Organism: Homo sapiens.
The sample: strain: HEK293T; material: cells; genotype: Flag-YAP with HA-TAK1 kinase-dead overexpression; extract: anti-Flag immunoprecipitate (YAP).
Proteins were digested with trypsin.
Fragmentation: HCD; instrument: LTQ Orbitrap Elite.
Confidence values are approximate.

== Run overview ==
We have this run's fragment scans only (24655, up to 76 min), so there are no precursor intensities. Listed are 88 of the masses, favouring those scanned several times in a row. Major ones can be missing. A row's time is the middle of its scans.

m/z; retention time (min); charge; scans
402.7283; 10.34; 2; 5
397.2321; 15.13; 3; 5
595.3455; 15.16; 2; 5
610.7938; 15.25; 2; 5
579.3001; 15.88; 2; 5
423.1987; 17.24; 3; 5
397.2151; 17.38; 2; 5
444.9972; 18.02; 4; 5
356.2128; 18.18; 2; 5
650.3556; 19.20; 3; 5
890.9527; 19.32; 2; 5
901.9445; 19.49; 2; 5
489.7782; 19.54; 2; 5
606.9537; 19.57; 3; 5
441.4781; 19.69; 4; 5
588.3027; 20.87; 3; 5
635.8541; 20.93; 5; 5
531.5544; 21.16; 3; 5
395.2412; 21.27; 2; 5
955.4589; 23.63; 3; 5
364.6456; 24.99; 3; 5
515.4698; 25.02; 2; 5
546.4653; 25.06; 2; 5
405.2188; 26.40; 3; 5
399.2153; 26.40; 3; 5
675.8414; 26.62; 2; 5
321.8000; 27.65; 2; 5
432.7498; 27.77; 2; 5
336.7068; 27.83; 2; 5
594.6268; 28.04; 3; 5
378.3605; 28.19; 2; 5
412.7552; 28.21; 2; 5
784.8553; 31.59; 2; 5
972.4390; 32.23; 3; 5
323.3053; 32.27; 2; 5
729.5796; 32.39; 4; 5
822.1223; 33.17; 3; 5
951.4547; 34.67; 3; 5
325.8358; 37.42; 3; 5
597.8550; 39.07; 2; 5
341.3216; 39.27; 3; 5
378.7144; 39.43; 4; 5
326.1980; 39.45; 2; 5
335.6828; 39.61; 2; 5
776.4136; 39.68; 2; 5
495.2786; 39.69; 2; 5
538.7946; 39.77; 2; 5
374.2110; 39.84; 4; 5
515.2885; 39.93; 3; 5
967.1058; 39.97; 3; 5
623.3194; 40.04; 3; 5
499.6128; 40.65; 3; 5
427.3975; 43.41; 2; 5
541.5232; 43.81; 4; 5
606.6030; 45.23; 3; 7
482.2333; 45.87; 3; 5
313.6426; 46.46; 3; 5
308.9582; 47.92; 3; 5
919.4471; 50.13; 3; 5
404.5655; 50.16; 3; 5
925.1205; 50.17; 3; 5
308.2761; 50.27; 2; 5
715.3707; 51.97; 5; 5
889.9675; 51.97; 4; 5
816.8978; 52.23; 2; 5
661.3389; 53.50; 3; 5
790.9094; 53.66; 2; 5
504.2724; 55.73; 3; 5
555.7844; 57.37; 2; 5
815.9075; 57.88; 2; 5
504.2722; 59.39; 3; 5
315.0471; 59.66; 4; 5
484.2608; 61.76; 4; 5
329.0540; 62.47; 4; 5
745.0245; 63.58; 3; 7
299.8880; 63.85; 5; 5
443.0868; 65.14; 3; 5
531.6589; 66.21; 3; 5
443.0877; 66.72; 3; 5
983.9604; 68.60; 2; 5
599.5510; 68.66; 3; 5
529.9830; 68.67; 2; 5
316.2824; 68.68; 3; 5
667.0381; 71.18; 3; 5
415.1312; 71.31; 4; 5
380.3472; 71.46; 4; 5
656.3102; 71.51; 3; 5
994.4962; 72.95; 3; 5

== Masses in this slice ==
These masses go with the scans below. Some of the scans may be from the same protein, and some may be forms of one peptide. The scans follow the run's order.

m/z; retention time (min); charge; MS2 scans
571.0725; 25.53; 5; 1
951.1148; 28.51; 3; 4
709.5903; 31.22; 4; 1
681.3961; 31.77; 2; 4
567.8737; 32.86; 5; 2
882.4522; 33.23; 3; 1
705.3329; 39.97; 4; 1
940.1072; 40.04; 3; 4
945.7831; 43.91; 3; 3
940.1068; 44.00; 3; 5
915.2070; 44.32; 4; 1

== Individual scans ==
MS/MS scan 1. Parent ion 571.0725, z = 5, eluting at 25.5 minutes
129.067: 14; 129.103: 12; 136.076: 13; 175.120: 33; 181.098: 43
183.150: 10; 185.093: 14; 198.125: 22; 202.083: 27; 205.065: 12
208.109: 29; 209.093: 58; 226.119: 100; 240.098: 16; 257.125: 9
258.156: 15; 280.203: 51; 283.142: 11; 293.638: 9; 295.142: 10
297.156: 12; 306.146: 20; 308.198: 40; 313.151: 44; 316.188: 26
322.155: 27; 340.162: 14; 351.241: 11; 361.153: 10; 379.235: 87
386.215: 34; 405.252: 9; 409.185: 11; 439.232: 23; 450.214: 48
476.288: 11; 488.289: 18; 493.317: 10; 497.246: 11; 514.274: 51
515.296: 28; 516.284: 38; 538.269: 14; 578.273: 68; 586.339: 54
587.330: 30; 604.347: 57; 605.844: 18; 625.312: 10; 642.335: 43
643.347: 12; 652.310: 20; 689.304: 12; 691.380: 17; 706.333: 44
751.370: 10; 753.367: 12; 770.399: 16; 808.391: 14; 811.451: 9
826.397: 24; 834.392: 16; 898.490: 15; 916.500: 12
Explained peaks: y1+ at 175.120; y2+ at 322.155; y3+ at 450.214; y4+ at 578.273; y5+ at 706.333; y6+ at 834.392; b2+ at 226.119; b6+ at 604.347; b9+ at 916.500; y2-CH4SO+ at 258.156; y3-CH4SO+ at 386.215; y4-CH4SO+ at 514.274; y5-CH4SO+ at 642.335; y5-NH3+ at 689.304; y6-NH3++ at 409.185; b2-H2O+ at 208.109; b2-NH3+ at 209.093; b3-NH3+ at 306.146; b5-H2O+ at 515.296; b5-NH3+ at 516.284; b6-H2O+ at 586.339; b8-H2O+ at 811.451; a2+ at 198.125; int(SP) at 185.093; int(SN) at 202.083; int(M(ox)G) at 205.065; int(QQ) at 257.125; int(PQG) at 283.142; int(PQS-H2O) at 295.142; int(APQ) at 297.156; int(PPL) at 308.198; int(PQS) at 313.151; int(PQGG) at 340.162; int(GGVM(ox)) at 361.153; int(PPLA) at 379.235; int(PPPL) at 405.252; int(PQGGV) at 439.232; int(PPPLA) at 476.288
Top hit: QPPPLAPQSPQGGVM(ox)GGSNSNQQQQM(ox)R
ID confidence: strong
Source protein: Transcriptional coactivator YAP1 (YAP1, P46937)

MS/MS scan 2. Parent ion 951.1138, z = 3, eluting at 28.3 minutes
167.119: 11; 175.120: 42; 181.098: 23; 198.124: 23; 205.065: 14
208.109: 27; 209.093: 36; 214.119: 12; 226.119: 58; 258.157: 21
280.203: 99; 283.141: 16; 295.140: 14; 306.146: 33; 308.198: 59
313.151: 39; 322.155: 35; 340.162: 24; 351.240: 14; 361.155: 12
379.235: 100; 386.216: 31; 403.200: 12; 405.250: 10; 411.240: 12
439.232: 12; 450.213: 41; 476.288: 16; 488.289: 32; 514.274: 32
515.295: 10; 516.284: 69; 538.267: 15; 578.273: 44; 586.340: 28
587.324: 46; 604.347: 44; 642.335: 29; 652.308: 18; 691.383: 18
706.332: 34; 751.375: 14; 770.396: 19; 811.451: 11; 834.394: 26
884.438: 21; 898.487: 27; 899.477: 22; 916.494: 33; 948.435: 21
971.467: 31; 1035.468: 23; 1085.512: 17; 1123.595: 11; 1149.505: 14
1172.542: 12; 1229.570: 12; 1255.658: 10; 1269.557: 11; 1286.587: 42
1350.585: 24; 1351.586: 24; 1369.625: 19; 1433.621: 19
Same neutral mass as scan 1, in a different charge state, but 3 min later. Recurring here: that scan's b6+, b9+, y1+, y2+, y3+, y4+, y5+ and y6+.
Explained peaks: y1+ at 175.120; y2+ at 322.155; y3+ at 450.213; y4+ at 578.273; y5+ at 706.332; y6+ at 834.394; y7+ at 948.435; y8+ at 1035.468; y9+ at 1149.505; y12+ at 1350.585; b2+ at 226.119; b6+ at 604.347; b9+ at 916.494; b13+ at 1255.658; y2-CH4SO+ at 258.157; y3-CH4SO+ at 386.216; y4-CH4SO+ at 514.274; y5-CH4SO+ at 642.335; y6-CH4SO+ at 770.396; y7-CH4SO+ at 884.438; y8-CH4SO+ at 971.467; y9-CH4SO+ at 1085.512; y10-CH4SO+ at 1172.542; y11-CH4SO+ at 1229.570; y12-CH4SO+ at 1286.587; y13-CH4SO+ at 1433.621; b2-H2O+ at 208.109; b2-NH3+ at 209.093; b3-NH3+ at 306.146; b4-NH3+ at 403.200; b5-H2O+ at 515.295; b5-NH3+ at 516.284; b6-H2O+ at 586.340; b6-NH3+ at 587.324; b8-H2O+ at 811.451; b9-H2O+ at 898.487; b11-H2O+ at 1123.595; a2+ at 198.124; int(M(ox)G) at 205.065; int(GGV) at 214.119; int(PQG) at 283.141; int(PQS-H2O) at 295.140; int(PPL) at 308.198; int(PQS) at 313.151; int(PQGG) at 340.162; int(GGVM(ox)) at 361.155; int(PPLA) at 379.235; int(PPPL) at 405.250; int(PQGGV) at 439.232; int(PPPLA) at 476.288; int(PQSPQ) at 538.267; y12+ 13C at 1351.586
Top hit: QPPPLAPQSPQGGVM(ox)GGSNSNQQQQM(ox)R
ID confidence: very strong
Source protein: Transcriptional coactivator YAP1 (YAP1, P46937)

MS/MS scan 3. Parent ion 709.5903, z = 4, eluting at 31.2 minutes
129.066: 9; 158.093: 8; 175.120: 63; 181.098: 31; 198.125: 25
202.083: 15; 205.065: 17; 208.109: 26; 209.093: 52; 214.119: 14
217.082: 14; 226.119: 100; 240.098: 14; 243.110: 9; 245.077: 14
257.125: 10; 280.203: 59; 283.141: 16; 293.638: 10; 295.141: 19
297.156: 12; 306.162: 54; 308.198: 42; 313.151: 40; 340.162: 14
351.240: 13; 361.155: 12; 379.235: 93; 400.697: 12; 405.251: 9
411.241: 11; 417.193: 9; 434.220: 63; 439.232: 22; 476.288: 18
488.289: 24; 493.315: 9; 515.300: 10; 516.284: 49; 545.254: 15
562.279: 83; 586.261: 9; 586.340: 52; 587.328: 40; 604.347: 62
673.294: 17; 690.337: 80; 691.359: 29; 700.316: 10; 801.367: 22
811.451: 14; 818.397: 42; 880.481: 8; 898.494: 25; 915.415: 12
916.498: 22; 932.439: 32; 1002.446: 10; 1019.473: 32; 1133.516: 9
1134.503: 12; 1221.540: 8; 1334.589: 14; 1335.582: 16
Compared with scan 2, this peptide measures about 15.99 Da lighter. The peaks in common include that scan's b2+, b6+, b9+ and y1+. Shifted by that mass: that scan's y2+ to 306.162, y3+ to 434.220, y4+ to 562.279, y5+ to 690.337, y6+ to 818.397.
Explained peaks: y1+ at 175.120; y2+ at 306.162; y3+ at 434.220; y4+ at 562.279; y5+ at 690.337; y6+ at 818.397; y7+ at 932.439; y8+ at 1019.473; y9+ at 1133.516; y12+ at 1334.589; b2+ at 226.119; b6+ at 604.347; b9+ at 916.498; y1-NH3+ at 158.093; y3-NH3+ at 417.193; y4-NH3+ at 545.254; y6-NH3+ at 801.367; y7-NH3+ at 915.415; y8-NH3+ at 1002.446; b2-H2O+ at 208.109; b2-NH3+ at 209.093; b5-H2O+ at 515.300; b5-NH3+ at 516.284; b6-H2O+ at 586.340; b8-H2O+ at 811.451; a2+ at 198.125; int(SN) at 202.083; int(M(ox)G) at 205.065; int(GGV) at 214.119; int(NQ) at 243.110; int(QQ) at 257.125; int(PQG) at 283.141; int(PQS-H2O) at 295.141; int(APQ) at 297.156; int(PPL) at 308.198; int(PQS) at 313.151; int(PQGG) at 340.162; int(GGVM(ox)) at 361.155; int(PPLA) at 379.235; int(PPPL) at 405.251; int(PQGGV) at 439.232; int(PPPLA) at 476.288; y12+ 13C at 1335.582
Top hit: QPPPLAPQSPQGGVM(ox)GGSNSNQQQQMR
ID confidence: very strong
Source protein: Transcriptional coactivator YAP1 (YAP1, P46937)

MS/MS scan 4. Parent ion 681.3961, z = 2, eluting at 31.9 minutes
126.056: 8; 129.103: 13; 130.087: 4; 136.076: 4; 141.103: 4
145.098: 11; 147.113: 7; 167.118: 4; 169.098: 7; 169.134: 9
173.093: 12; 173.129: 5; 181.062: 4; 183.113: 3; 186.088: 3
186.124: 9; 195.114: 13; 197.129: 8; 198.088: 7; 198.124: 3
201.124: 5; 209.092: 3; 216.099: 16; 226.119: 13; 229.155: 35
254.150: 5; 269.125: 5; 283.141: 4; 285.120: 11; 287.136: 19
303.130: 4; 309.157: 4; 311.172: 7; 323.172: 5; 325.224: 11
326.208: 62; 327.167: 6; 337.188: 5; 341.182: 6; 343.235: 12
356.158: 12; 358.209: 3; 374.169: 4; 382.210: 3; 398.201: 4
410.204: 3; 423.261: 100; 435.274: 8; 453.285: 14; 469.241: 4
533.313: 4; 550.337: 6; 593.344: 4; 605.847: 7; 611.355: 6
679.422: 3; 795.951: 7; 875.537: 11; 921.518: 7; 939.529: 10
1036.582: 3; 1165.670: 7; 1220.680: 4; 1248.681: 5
Explained peaks: y2+ at 229.155; y3+ at 326.208; y4+ at 423.261; y6+ at 679.422; y8+ at 875.537; b2+ at 201.124; b9+ at 939.529; b10+ at 1036.582; b2-H2O+ at 183.113; b3-H2O+ at 311.172; b4-H2O+ at 398.201; b5-H2O+ at 469.241; b9-H2O+ at 921.518; a2+ at 173.129; int(AP-CO) at 141.103; int(PP-CO) at 167.118; int(AP) at 169.098; int(PV-CO) at 169.134; int(PP) at 195.114; int(PV) at 197.129; int(SQ-H2O) at 198.088; int(QP-CO) at 198.124; int(SQ) at 216.099; int(QP) at 226.119; int(QSA-H2O) at 269.125; int(SQS-H2O) at 285.120; int(QSA) at 287.136; int(SQS) at 303.130; int(QPP) at 323.172; int(PVK) at 325.224; int(SQSA) at 374.169; int(PVKQ) at 453.285; int(PVKQP) at 550.337
Top hit: ISQSAPVKQPPPL
ID confidence: very strong
Source protein: Transcriptional coactivator YAP1 (YAP1, P46937)

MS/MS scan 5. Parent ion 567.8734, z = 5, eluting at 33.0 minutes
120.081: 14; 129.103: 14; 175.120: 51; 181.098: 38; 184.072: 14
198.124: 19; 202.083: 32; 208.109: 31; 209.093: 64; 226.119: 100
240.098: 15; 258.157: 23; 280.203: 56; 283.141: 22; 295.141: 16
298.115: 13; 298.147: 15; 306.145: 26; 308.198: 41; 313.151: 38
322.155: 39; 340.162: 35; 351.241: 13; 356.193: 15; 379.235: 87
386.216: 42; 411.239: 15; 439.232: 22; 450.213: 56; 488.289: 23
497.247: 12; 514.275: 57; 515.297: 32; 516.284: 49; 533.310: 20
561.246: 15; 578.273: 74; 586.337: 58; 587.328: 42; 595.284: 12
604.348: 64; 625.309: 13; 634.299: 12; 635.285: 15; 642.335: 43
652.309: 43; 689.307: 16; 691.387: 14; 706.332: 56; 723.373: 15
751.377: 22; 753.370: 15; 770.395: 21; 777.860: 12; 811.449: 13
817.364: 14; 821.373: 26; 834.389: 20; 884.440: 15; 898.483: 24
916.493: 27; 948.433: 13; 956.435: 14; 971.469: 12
The same neutral mass as scan 3, in a different charge state, but 2 min later. A modification may sit on another residue here, which would move the fragments between the two sites. Recurring here: scan 3's b2+, b6+, b9+ and y1+.
Explained peaks: y1+ at 175.120; y2+ at 322.155; y3+ at 450.213; y4+ at 578.273; y5+ at 706.332; y6+ at 834.389; y7+ at 948.433; b2+ at 226.119; b5+ at 533.310; b6+ at 604.348; b9+ at 916.493; y2-CH4SO+ at 258.157; y3-CH4SO+ at 386.216; y4-CH4SO+ at 514.275; y4-NH3+ at 561.246; y5-CH4SO+ at 642.335; y5-NH3+ at 689.307; y6-CH4SO+ at 770.395; y6-NH3+ at 817.364; y7-CH4SO+ at 884.440; y8-CH4SO+ at 971.469; b2-H2O+ at 208.109; b2-NH3+ at 209.093; b3-NH3+ at 306.145; b5-H2O+ at 515.297; b5-NH3+ at 516.284; b6-H2O+ at 586.337; b8-H2O+ at 811.449; b9-H2O+ at 898.483; a2+ at 198.124; int(SN-H2O) at 184.072; int(SN) at 202.083; int(PQG) at 283.141; int(PQS-H2O) at 295.141; int(PPL) at 308.198; int(PQS) at 313.151; int(PQGG) at 340.162; int(PPLA) at 379.235; int(PQGGV) at 439.232; int(PQSPQG) at 595.284
Top hit: QPPPLAPQSPQGGVMGGSNSNQQQQM(ox)R
ID confidence: strong
Source protein: Transcriptional coactivator YAP1 (YAP1, P46937)

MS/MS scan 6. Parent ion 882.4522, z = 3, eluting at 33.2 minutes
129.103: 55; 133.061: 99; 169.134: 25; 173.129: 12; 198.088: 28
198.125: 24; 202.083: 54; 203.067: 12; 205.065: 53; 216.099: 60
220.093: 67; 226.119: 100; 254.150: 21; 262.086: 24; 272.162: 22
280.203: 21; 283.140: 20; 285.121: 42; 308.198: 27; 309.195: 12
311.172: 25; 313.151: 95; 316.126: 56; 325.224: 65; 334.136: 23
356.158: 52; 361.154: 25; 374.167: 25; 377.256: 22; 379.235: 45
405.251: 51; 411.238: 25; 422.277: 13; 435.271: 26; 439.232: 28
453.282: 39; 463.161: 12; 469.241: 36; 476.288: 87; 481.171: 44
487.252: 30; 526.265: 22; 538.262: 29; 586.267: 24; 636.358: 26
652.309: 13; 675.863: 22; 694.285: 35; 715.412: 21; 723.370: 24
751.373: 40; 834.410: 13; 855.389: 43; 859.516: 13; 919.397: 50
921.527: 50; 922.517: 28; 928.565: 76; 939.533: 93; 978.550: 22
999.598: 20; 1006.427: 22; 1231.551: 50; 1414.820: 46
Explained peaks: y1+ at 133.061; y2+ at 220.093; y4+ at 334.136; y5+ at 481.171; y8+ at 694.285; y10+ at 919.397; y11+ at 1006.427; y13+ at 1231.551; b5+ at 487.252; b9+ at 939.533; b14+ at 1414.820; y2-H2O+ at 202.083; y2-NH3+ at 203.067; y4-H2O+ at 316.126; y5-H2O+ at 463.161; b3-H2O+ at 311.172; b5-H2O+ at 469.241; b9-H2O+ at 921.527; b9-NH3+ at 922.517; a2+ at 173.129; int(M(ox)GG) at 262.086; int(PQG) at 283.140; int(PPL) at 308.198; int(PQS) at 313.151; int(PVK) at 325.224; int(GGVM(ox)) at 361.154; int(SQSA) at 374.167; int(PPLA) at 379.235; int(PPPL) at 405.251; int(PQGGV) at 439.232; int(PVKQ) at 453.282; int(PPPLA) at 476.288; int(PQSPQ) at 538.262; int(PQGGVM(ox)) at 586.267
Top hit: ISQSAPVKQPPPLAPQSPQGGVM(ox)GGSN
ID confidence: strong
Source protein: Transcriptional coactivator YAP1 (YAP1, P46937)

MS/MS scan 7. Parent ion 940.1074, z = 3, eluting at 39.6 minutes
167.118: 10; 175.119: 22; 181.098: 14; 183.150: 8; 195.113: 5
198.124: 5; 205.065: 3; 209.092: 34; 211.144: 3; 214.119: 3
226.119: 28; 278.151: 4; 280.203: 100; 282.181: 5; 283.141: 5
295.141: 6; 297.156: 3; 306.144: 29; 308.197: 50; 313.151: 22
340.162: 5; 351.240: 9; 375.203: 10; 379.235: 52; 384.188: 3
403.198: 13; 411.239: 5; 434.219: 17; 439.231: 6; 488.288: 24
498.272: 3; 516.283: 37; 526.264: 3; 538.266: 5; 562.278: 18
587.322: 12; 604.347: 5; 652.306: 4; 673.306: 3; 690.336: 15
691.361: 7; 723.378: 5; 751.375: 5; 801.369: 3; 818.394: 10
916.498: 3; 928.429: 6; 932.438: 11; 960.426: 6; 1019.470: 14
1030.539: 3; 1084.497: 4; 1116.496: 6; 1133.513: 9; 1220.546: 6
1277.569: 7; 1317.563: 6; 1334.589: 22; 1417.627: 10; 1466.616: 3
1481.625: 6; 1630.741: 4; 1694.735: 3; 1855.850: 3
Relative to scan 5, the neutral mass is about 17.03 Da lighter. The peaks in common include scan 5's y1+. Shifted by that mass: scan 5's b2+ to 209.092, b5+ to 516.283, b6+ to 587.322.
Explained peaks: y1+ at 175.119; y3+ at 434.219; y4+ at 562.278; y5+ at 690.336; y6+ at 818.394; y7+ at 932.438; y8+ at 1019.470; y9+ at 1133.513; y10+ at 1220.546; y11+ at 1277.569; y12+ at 1334.589; y13+ at 1481.625; y16+ at 1694.735; y18++ at 960.426; y21++ at 1116.496; b2+ at 209.092; b3+ at 306.144; b4+ at 403.198; b5+ at 516.283; b6+ at 587.322; y5-NH3+ at 673.306; y6-NH3+ at 801.369; y12-NH3+ at 1317.563; y13-CH4SO+ at 1417.627; y16-CH4SO+ at 1630.741; y18-CH4SO+ at 1855.850; y18-CH4SO++ at 928.429; y21-CH4SO++ at 1084.497; b5-H2O+ at 498.272; a2+ at 181.098; a3+ at 278.151; a4+ at 375.203; a5+ at 488.288; int(PP-CO) at 167.118; int(PL-CO) at 183.150; int(PP) at 195.113; int(PQ-CO) at 198.124; int(M(ox)G) at 205.065; int(PL) at 211.144; int(GGV) at 214.119; int(PQ) at 226.119; int(PLA) at 282.181; int(PQG) at 283.141; int(PQS-H2O) at 295.141; int(APQ) at 297.156; int(PPL) at 308.197; int(PQS) at 313.151; int(PQGG) at 340.162; int(PPLA) at 379.235; int(APQS) at 384.188; int(PQGGV) at 439.231; int(PQSPQ) at 538.266; int(PPLAPQ) at 604.347
Top hit: (pyro)-QPPPLAPQSPQGGVM(ox)GGSNSNQQQQMR
ID confidence: very strong
Source protein: Transcriptional coactivator YAP1 (YAP1, P46937)

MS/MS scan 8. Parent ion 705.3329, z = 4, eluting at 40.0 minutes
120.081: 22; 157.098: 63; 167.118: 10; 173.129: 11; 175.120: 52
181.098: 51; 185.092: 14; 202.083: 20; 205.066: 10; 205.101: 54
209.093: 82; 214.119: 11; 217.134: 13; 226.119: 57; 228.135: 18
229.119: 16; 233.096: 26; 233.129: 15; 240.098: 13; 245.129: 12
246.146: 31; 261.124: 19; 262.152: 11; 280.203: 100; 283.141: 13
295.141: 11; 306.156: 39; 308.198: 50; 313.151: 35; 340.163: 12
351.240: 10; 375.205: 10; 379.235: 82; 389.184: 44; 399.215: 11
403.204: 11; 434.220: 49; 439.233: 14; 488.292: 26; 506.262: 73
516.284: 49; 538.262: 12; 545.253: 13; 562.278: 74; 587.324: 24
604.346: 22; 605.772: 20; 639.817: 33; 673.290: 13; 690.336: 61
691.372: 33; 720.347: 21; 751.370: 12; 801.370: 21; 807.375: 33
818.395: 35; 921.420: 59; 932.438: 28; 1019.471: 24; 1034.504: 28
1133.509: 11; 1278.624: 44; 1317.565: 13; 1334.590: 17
Same neutral mass as scan 7, in a different charge state and at about the same time. Recurring here: that scan's y3+, y4+, y5+, y6+, y7+, y8+, y9+ and y12+.
Explained peaks: y1+ at 175.120; y3+ at 434.220; y4+ at 562.278; y5+ at 690.336; y6+ at 818.395; y7+ at 932.438; y8+ at 1019.471; y9+ at 1133.509; y12+ at 1334.590; b2+ at 209.093; b5+ at 516.284; b6+ at 587.324; y4-NH3+ at 545.253; y6-NH3+ at 801.370; y12-NH3+ at 1317.565; a2+ at 181.098; int(GGS) at 202.083; int(GGV) at 214.119; int(PQG) at 283.141; int(PQS-H2O) at 295.141; int(PPL) at 308.198; int(PQS) at 313.151; int(PQGG) at 340.163; int(PPLA) at 379.235; int(PQGGV) at 439.233; int(PQSPQ) at 538.262; int(PPLAPQ) at 604.346
Top hit: (pyro)-QPPPLAPQSPQGGVM(ox)GGSNSNQQQQMR
ID confidence: very strong
Source protein: Transcriptional coactivator YAP1 (YAP1, P46937)

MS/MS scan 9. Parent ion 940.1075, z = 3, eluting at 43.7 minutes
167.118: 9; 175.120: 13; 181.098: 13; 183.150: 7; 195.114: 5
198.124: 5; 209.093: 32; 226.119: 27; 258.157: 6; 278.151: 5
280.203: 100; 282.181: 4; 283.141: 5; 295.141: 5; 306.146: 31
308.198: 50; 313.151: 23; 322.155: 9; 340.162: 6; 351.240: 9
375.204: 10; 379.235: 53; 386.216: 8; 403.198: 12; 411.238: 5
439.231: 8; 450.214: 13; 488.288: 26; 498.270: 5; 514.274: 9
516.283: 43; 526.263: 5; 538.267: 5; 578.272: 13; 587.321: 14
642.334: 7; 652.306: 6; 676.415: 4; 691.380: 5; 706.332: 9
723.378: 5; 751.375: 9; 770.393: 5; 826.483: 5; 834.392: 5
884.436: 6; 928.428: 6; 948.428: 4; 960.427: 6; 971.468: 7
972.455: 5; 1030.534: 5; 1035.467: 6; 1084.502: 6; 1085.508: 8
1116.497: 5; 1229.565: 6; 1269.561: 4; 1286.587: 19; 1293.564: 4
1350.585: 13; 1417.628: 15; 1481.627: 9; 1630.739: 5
The same precursor as scan 7, but 4 min later. A modification may sit on another residue here, which would move the fragments between the two sites. The peaks in common include that scan's b3+, b4+, b5+, b6+, y1+, y13+, y18++ and y21++.
Explained peaks: y1+ at 175.120; y2+ at 322.155; y3+ at 450.214; y4+ at 578.272; y5+ at 706.332; y6+ at 834.392; y7+ at 948.428; y8+ at 1035.467; y11+ at 1293.564; y12+ at 1350.585; y13+ at 1481.627; y18++ at 960.427; y21++ at 1116.497; b2+ at 209.093; b3+ at 306.146; b4+ at 403.198; b5+ at 516.283; b6+ at 587.321; y2-CH4SO+ at 258.157; y3-CH4SO+ at 386.216; y4-CH4SO+ at 514.274; y5-CH4SO+ at 642.334; y6-CH4SO+ at 770.393; y7-CH4SO+ at 884.436; y8-CH4SO+ at 971.468; y9-CH4SO+ at 1085.508; y11-CH4SO+ at 1229.565; y12-CH4SO+ at 1286.587; y13-CH4SO+ at 1417.628; y16-CH4SO+ at 1630.739; y18-CH4SO++ at 928.428; y21-CH4SO++ at 1084.502; b5-H2O+ at 498.270; a2+ at 181.098; a3+ at 278.151; a4+ at 375.204; a5+ at 488.288; int(PLA) at 282.181; int(PQG) at 283.141; int(PQS-H2O) at 295.141; int(PPL) at 308.198; int(PQS) at 313.151; int(PQGG) at 340.162; int(PPLA) at 379.235; int(PQGGV) at 439.231; int(PQSPQ) at 538.267
Top hit: (pyro)-QPPPLAPQSPQGGVMGGSNSNQQQQM(ox)R
ID confidence: very strong
Source protein: Transcriptional coactivator YAP1 (YAP1, P46937)

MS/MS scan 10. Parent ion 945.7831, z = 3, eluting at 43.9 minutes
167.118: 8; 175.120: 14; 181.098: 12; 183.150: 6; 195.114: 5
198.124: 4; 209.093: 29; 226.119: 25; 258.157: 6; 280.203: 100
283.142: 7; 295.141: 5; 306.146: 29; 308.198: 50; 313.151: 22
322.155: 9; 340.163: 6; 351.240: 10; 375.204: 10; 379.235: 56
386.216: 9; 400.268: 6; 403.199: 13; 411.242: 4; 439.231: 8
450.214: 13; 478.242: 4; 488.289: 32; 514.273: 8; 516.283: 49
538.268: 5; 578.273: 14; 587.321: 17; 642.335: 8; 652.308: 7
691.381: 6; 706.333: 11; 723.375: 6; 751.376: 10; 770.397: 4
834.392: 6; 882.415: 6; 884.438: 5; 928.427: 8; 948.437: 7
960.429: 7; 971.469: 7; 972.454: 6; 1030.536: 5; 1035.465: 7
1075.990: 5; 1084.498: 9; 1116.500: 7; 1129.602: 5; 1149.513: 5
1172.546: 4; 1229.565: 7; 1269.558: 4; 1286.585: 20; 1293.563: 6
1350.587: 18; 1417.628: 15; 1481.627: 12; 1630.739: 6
The same neutral mass as scan 5, at another charge, but 11 min later. Recurring here: scan 5's b2+, y1+, y2+, y3+, y4+, y5+, y6+ and y7+.
Explained peaks: y1+ at 175.120; y2+ at 322.155; y3+ at 450.214; y4+ at 578.273; y5+ at 706.333; y6+ at 834.392; y7+ at 948.437; y8+ at 1035.465; y9+ at 1149.513; y11+ at 1293.563; y12+ at 1350.587; y13+ at 1481.627; y18++ at 960.429; y21++ at 1116.500; b2+ at 226.119; y2-CH4SO+ at 258.157; y3-CH4SO+ at 386.216; y4-CH4SO+ at 514.273; y5-CH4SO+ at 642.335; y6-CH4SO+ at 770.397; y7-CH4SO+ at 884.438; y8-CH4SO+ at 971.469; y10-CH4SO+ at 1172.546; y11-CH4SO+ at 1229.565; y12-CH4SO+ at 1286.585; y13-CH4SO+ at 1417.628; y16-CH4SO+ at 1630.739; y18-CH4SO++ at 928.427; y21-CH4SO++ at 1084.498; b2-NH3+ at 209.093; b3-NH3+ at 306.146; b4-NH3+ at 403.199; b5-NH3+ at 516.283; b6-NH3+ at 587.321; a2+ at 198.124; int(PQG) at 283.142; int(PQS-H2O) at 295.141; int(PPL) at 308.198; int(PQS) at 313.151; int(PQGG) at 340.163; int(PPLA) at 379.235; int(PQGGV) at 439.231; int(PQSPQ) at 538.268
Top hit: QPPPLAPQSPQGGVMGGSNSNQQQQM(ox)R
ID confidence: very strong
Source protein: Transcriptional coactivator YAP1 (YAP1, P46937)

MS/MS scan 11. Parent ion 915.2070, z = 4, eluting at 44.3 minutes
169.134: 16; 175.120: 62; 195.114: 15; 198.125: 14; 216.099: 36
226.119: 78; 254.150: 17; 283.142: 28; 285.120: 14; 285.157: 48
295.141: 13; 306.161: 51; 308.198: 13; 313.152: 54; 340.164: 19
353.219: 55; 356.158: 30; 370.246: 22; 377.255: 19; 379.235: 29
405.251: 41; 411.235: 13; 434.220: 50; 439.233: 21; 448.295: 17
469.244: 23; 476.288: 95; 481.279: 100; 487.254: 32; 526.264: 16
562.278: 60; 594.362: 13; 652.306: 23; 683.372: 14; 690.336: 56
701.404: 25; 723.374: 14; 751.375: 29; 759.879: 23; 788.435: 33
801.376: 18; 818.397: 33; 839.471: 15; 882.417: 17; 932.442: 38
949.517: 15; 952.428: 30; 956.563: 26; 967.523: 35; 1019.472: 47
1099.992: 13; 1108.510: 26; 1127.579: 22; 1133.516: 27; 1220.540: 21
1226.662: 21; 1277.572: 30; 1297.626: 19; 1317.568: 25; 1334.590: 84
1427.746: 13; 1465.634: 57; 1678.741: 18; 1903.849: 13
Explained peaks: no assignments
Top hit: no reliable match

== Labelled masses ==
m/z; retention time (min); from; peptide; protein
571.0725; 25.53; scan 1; QPPPLAPQSPQGGVM(ox)GGSNSNQQQQM(ox)R; YAP1
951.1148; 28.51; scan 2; QPPPLAPQSPQGGVM(ox)GGSNSNQQQQM(ox)R; YAP1
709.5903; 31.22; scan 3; QPPPLAPQSPQGGVM(ox)GGSNSNQQQQMR; YAP1
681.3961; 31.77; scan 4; ISQSAPVKQPPPL; YAP1
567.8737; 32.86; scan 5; QPPPLAPQSPQGGVMGGSNSNQQQQM(ox)R; YAP1
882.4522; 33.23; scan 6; ISQSAPVKQPPPLAPQSPQGGVM(ox)GGSN; YAP1
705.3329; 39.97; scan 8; (pyro)-QPPPLAPQSPQGGVM(ox)GGSNSNQQQQMR; YAP1
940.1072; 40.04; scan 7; (pyro)-QPPPLAPQSPQGGVM(ox)GGSNSNQQQQMR; YAP1
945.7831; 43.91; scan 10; QPPPLAPQSPQGGVMGGSNSNQQQQM(ox)R; YAP1
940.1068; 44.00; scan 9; (pyro)-QPPPLAPQSPQGGVMGGSNSNQQQQM(ox)R; YAP1
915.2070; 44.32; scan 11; unknown; -

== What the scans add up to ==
- Scans 1, 2, 3, 4, 5, 6, 7, 8, 9 and 10: 3 peptides of Transcriptional coactivator YAP1 (YAP1, P46937). These scans cover residues 273-307 of its 504 residues.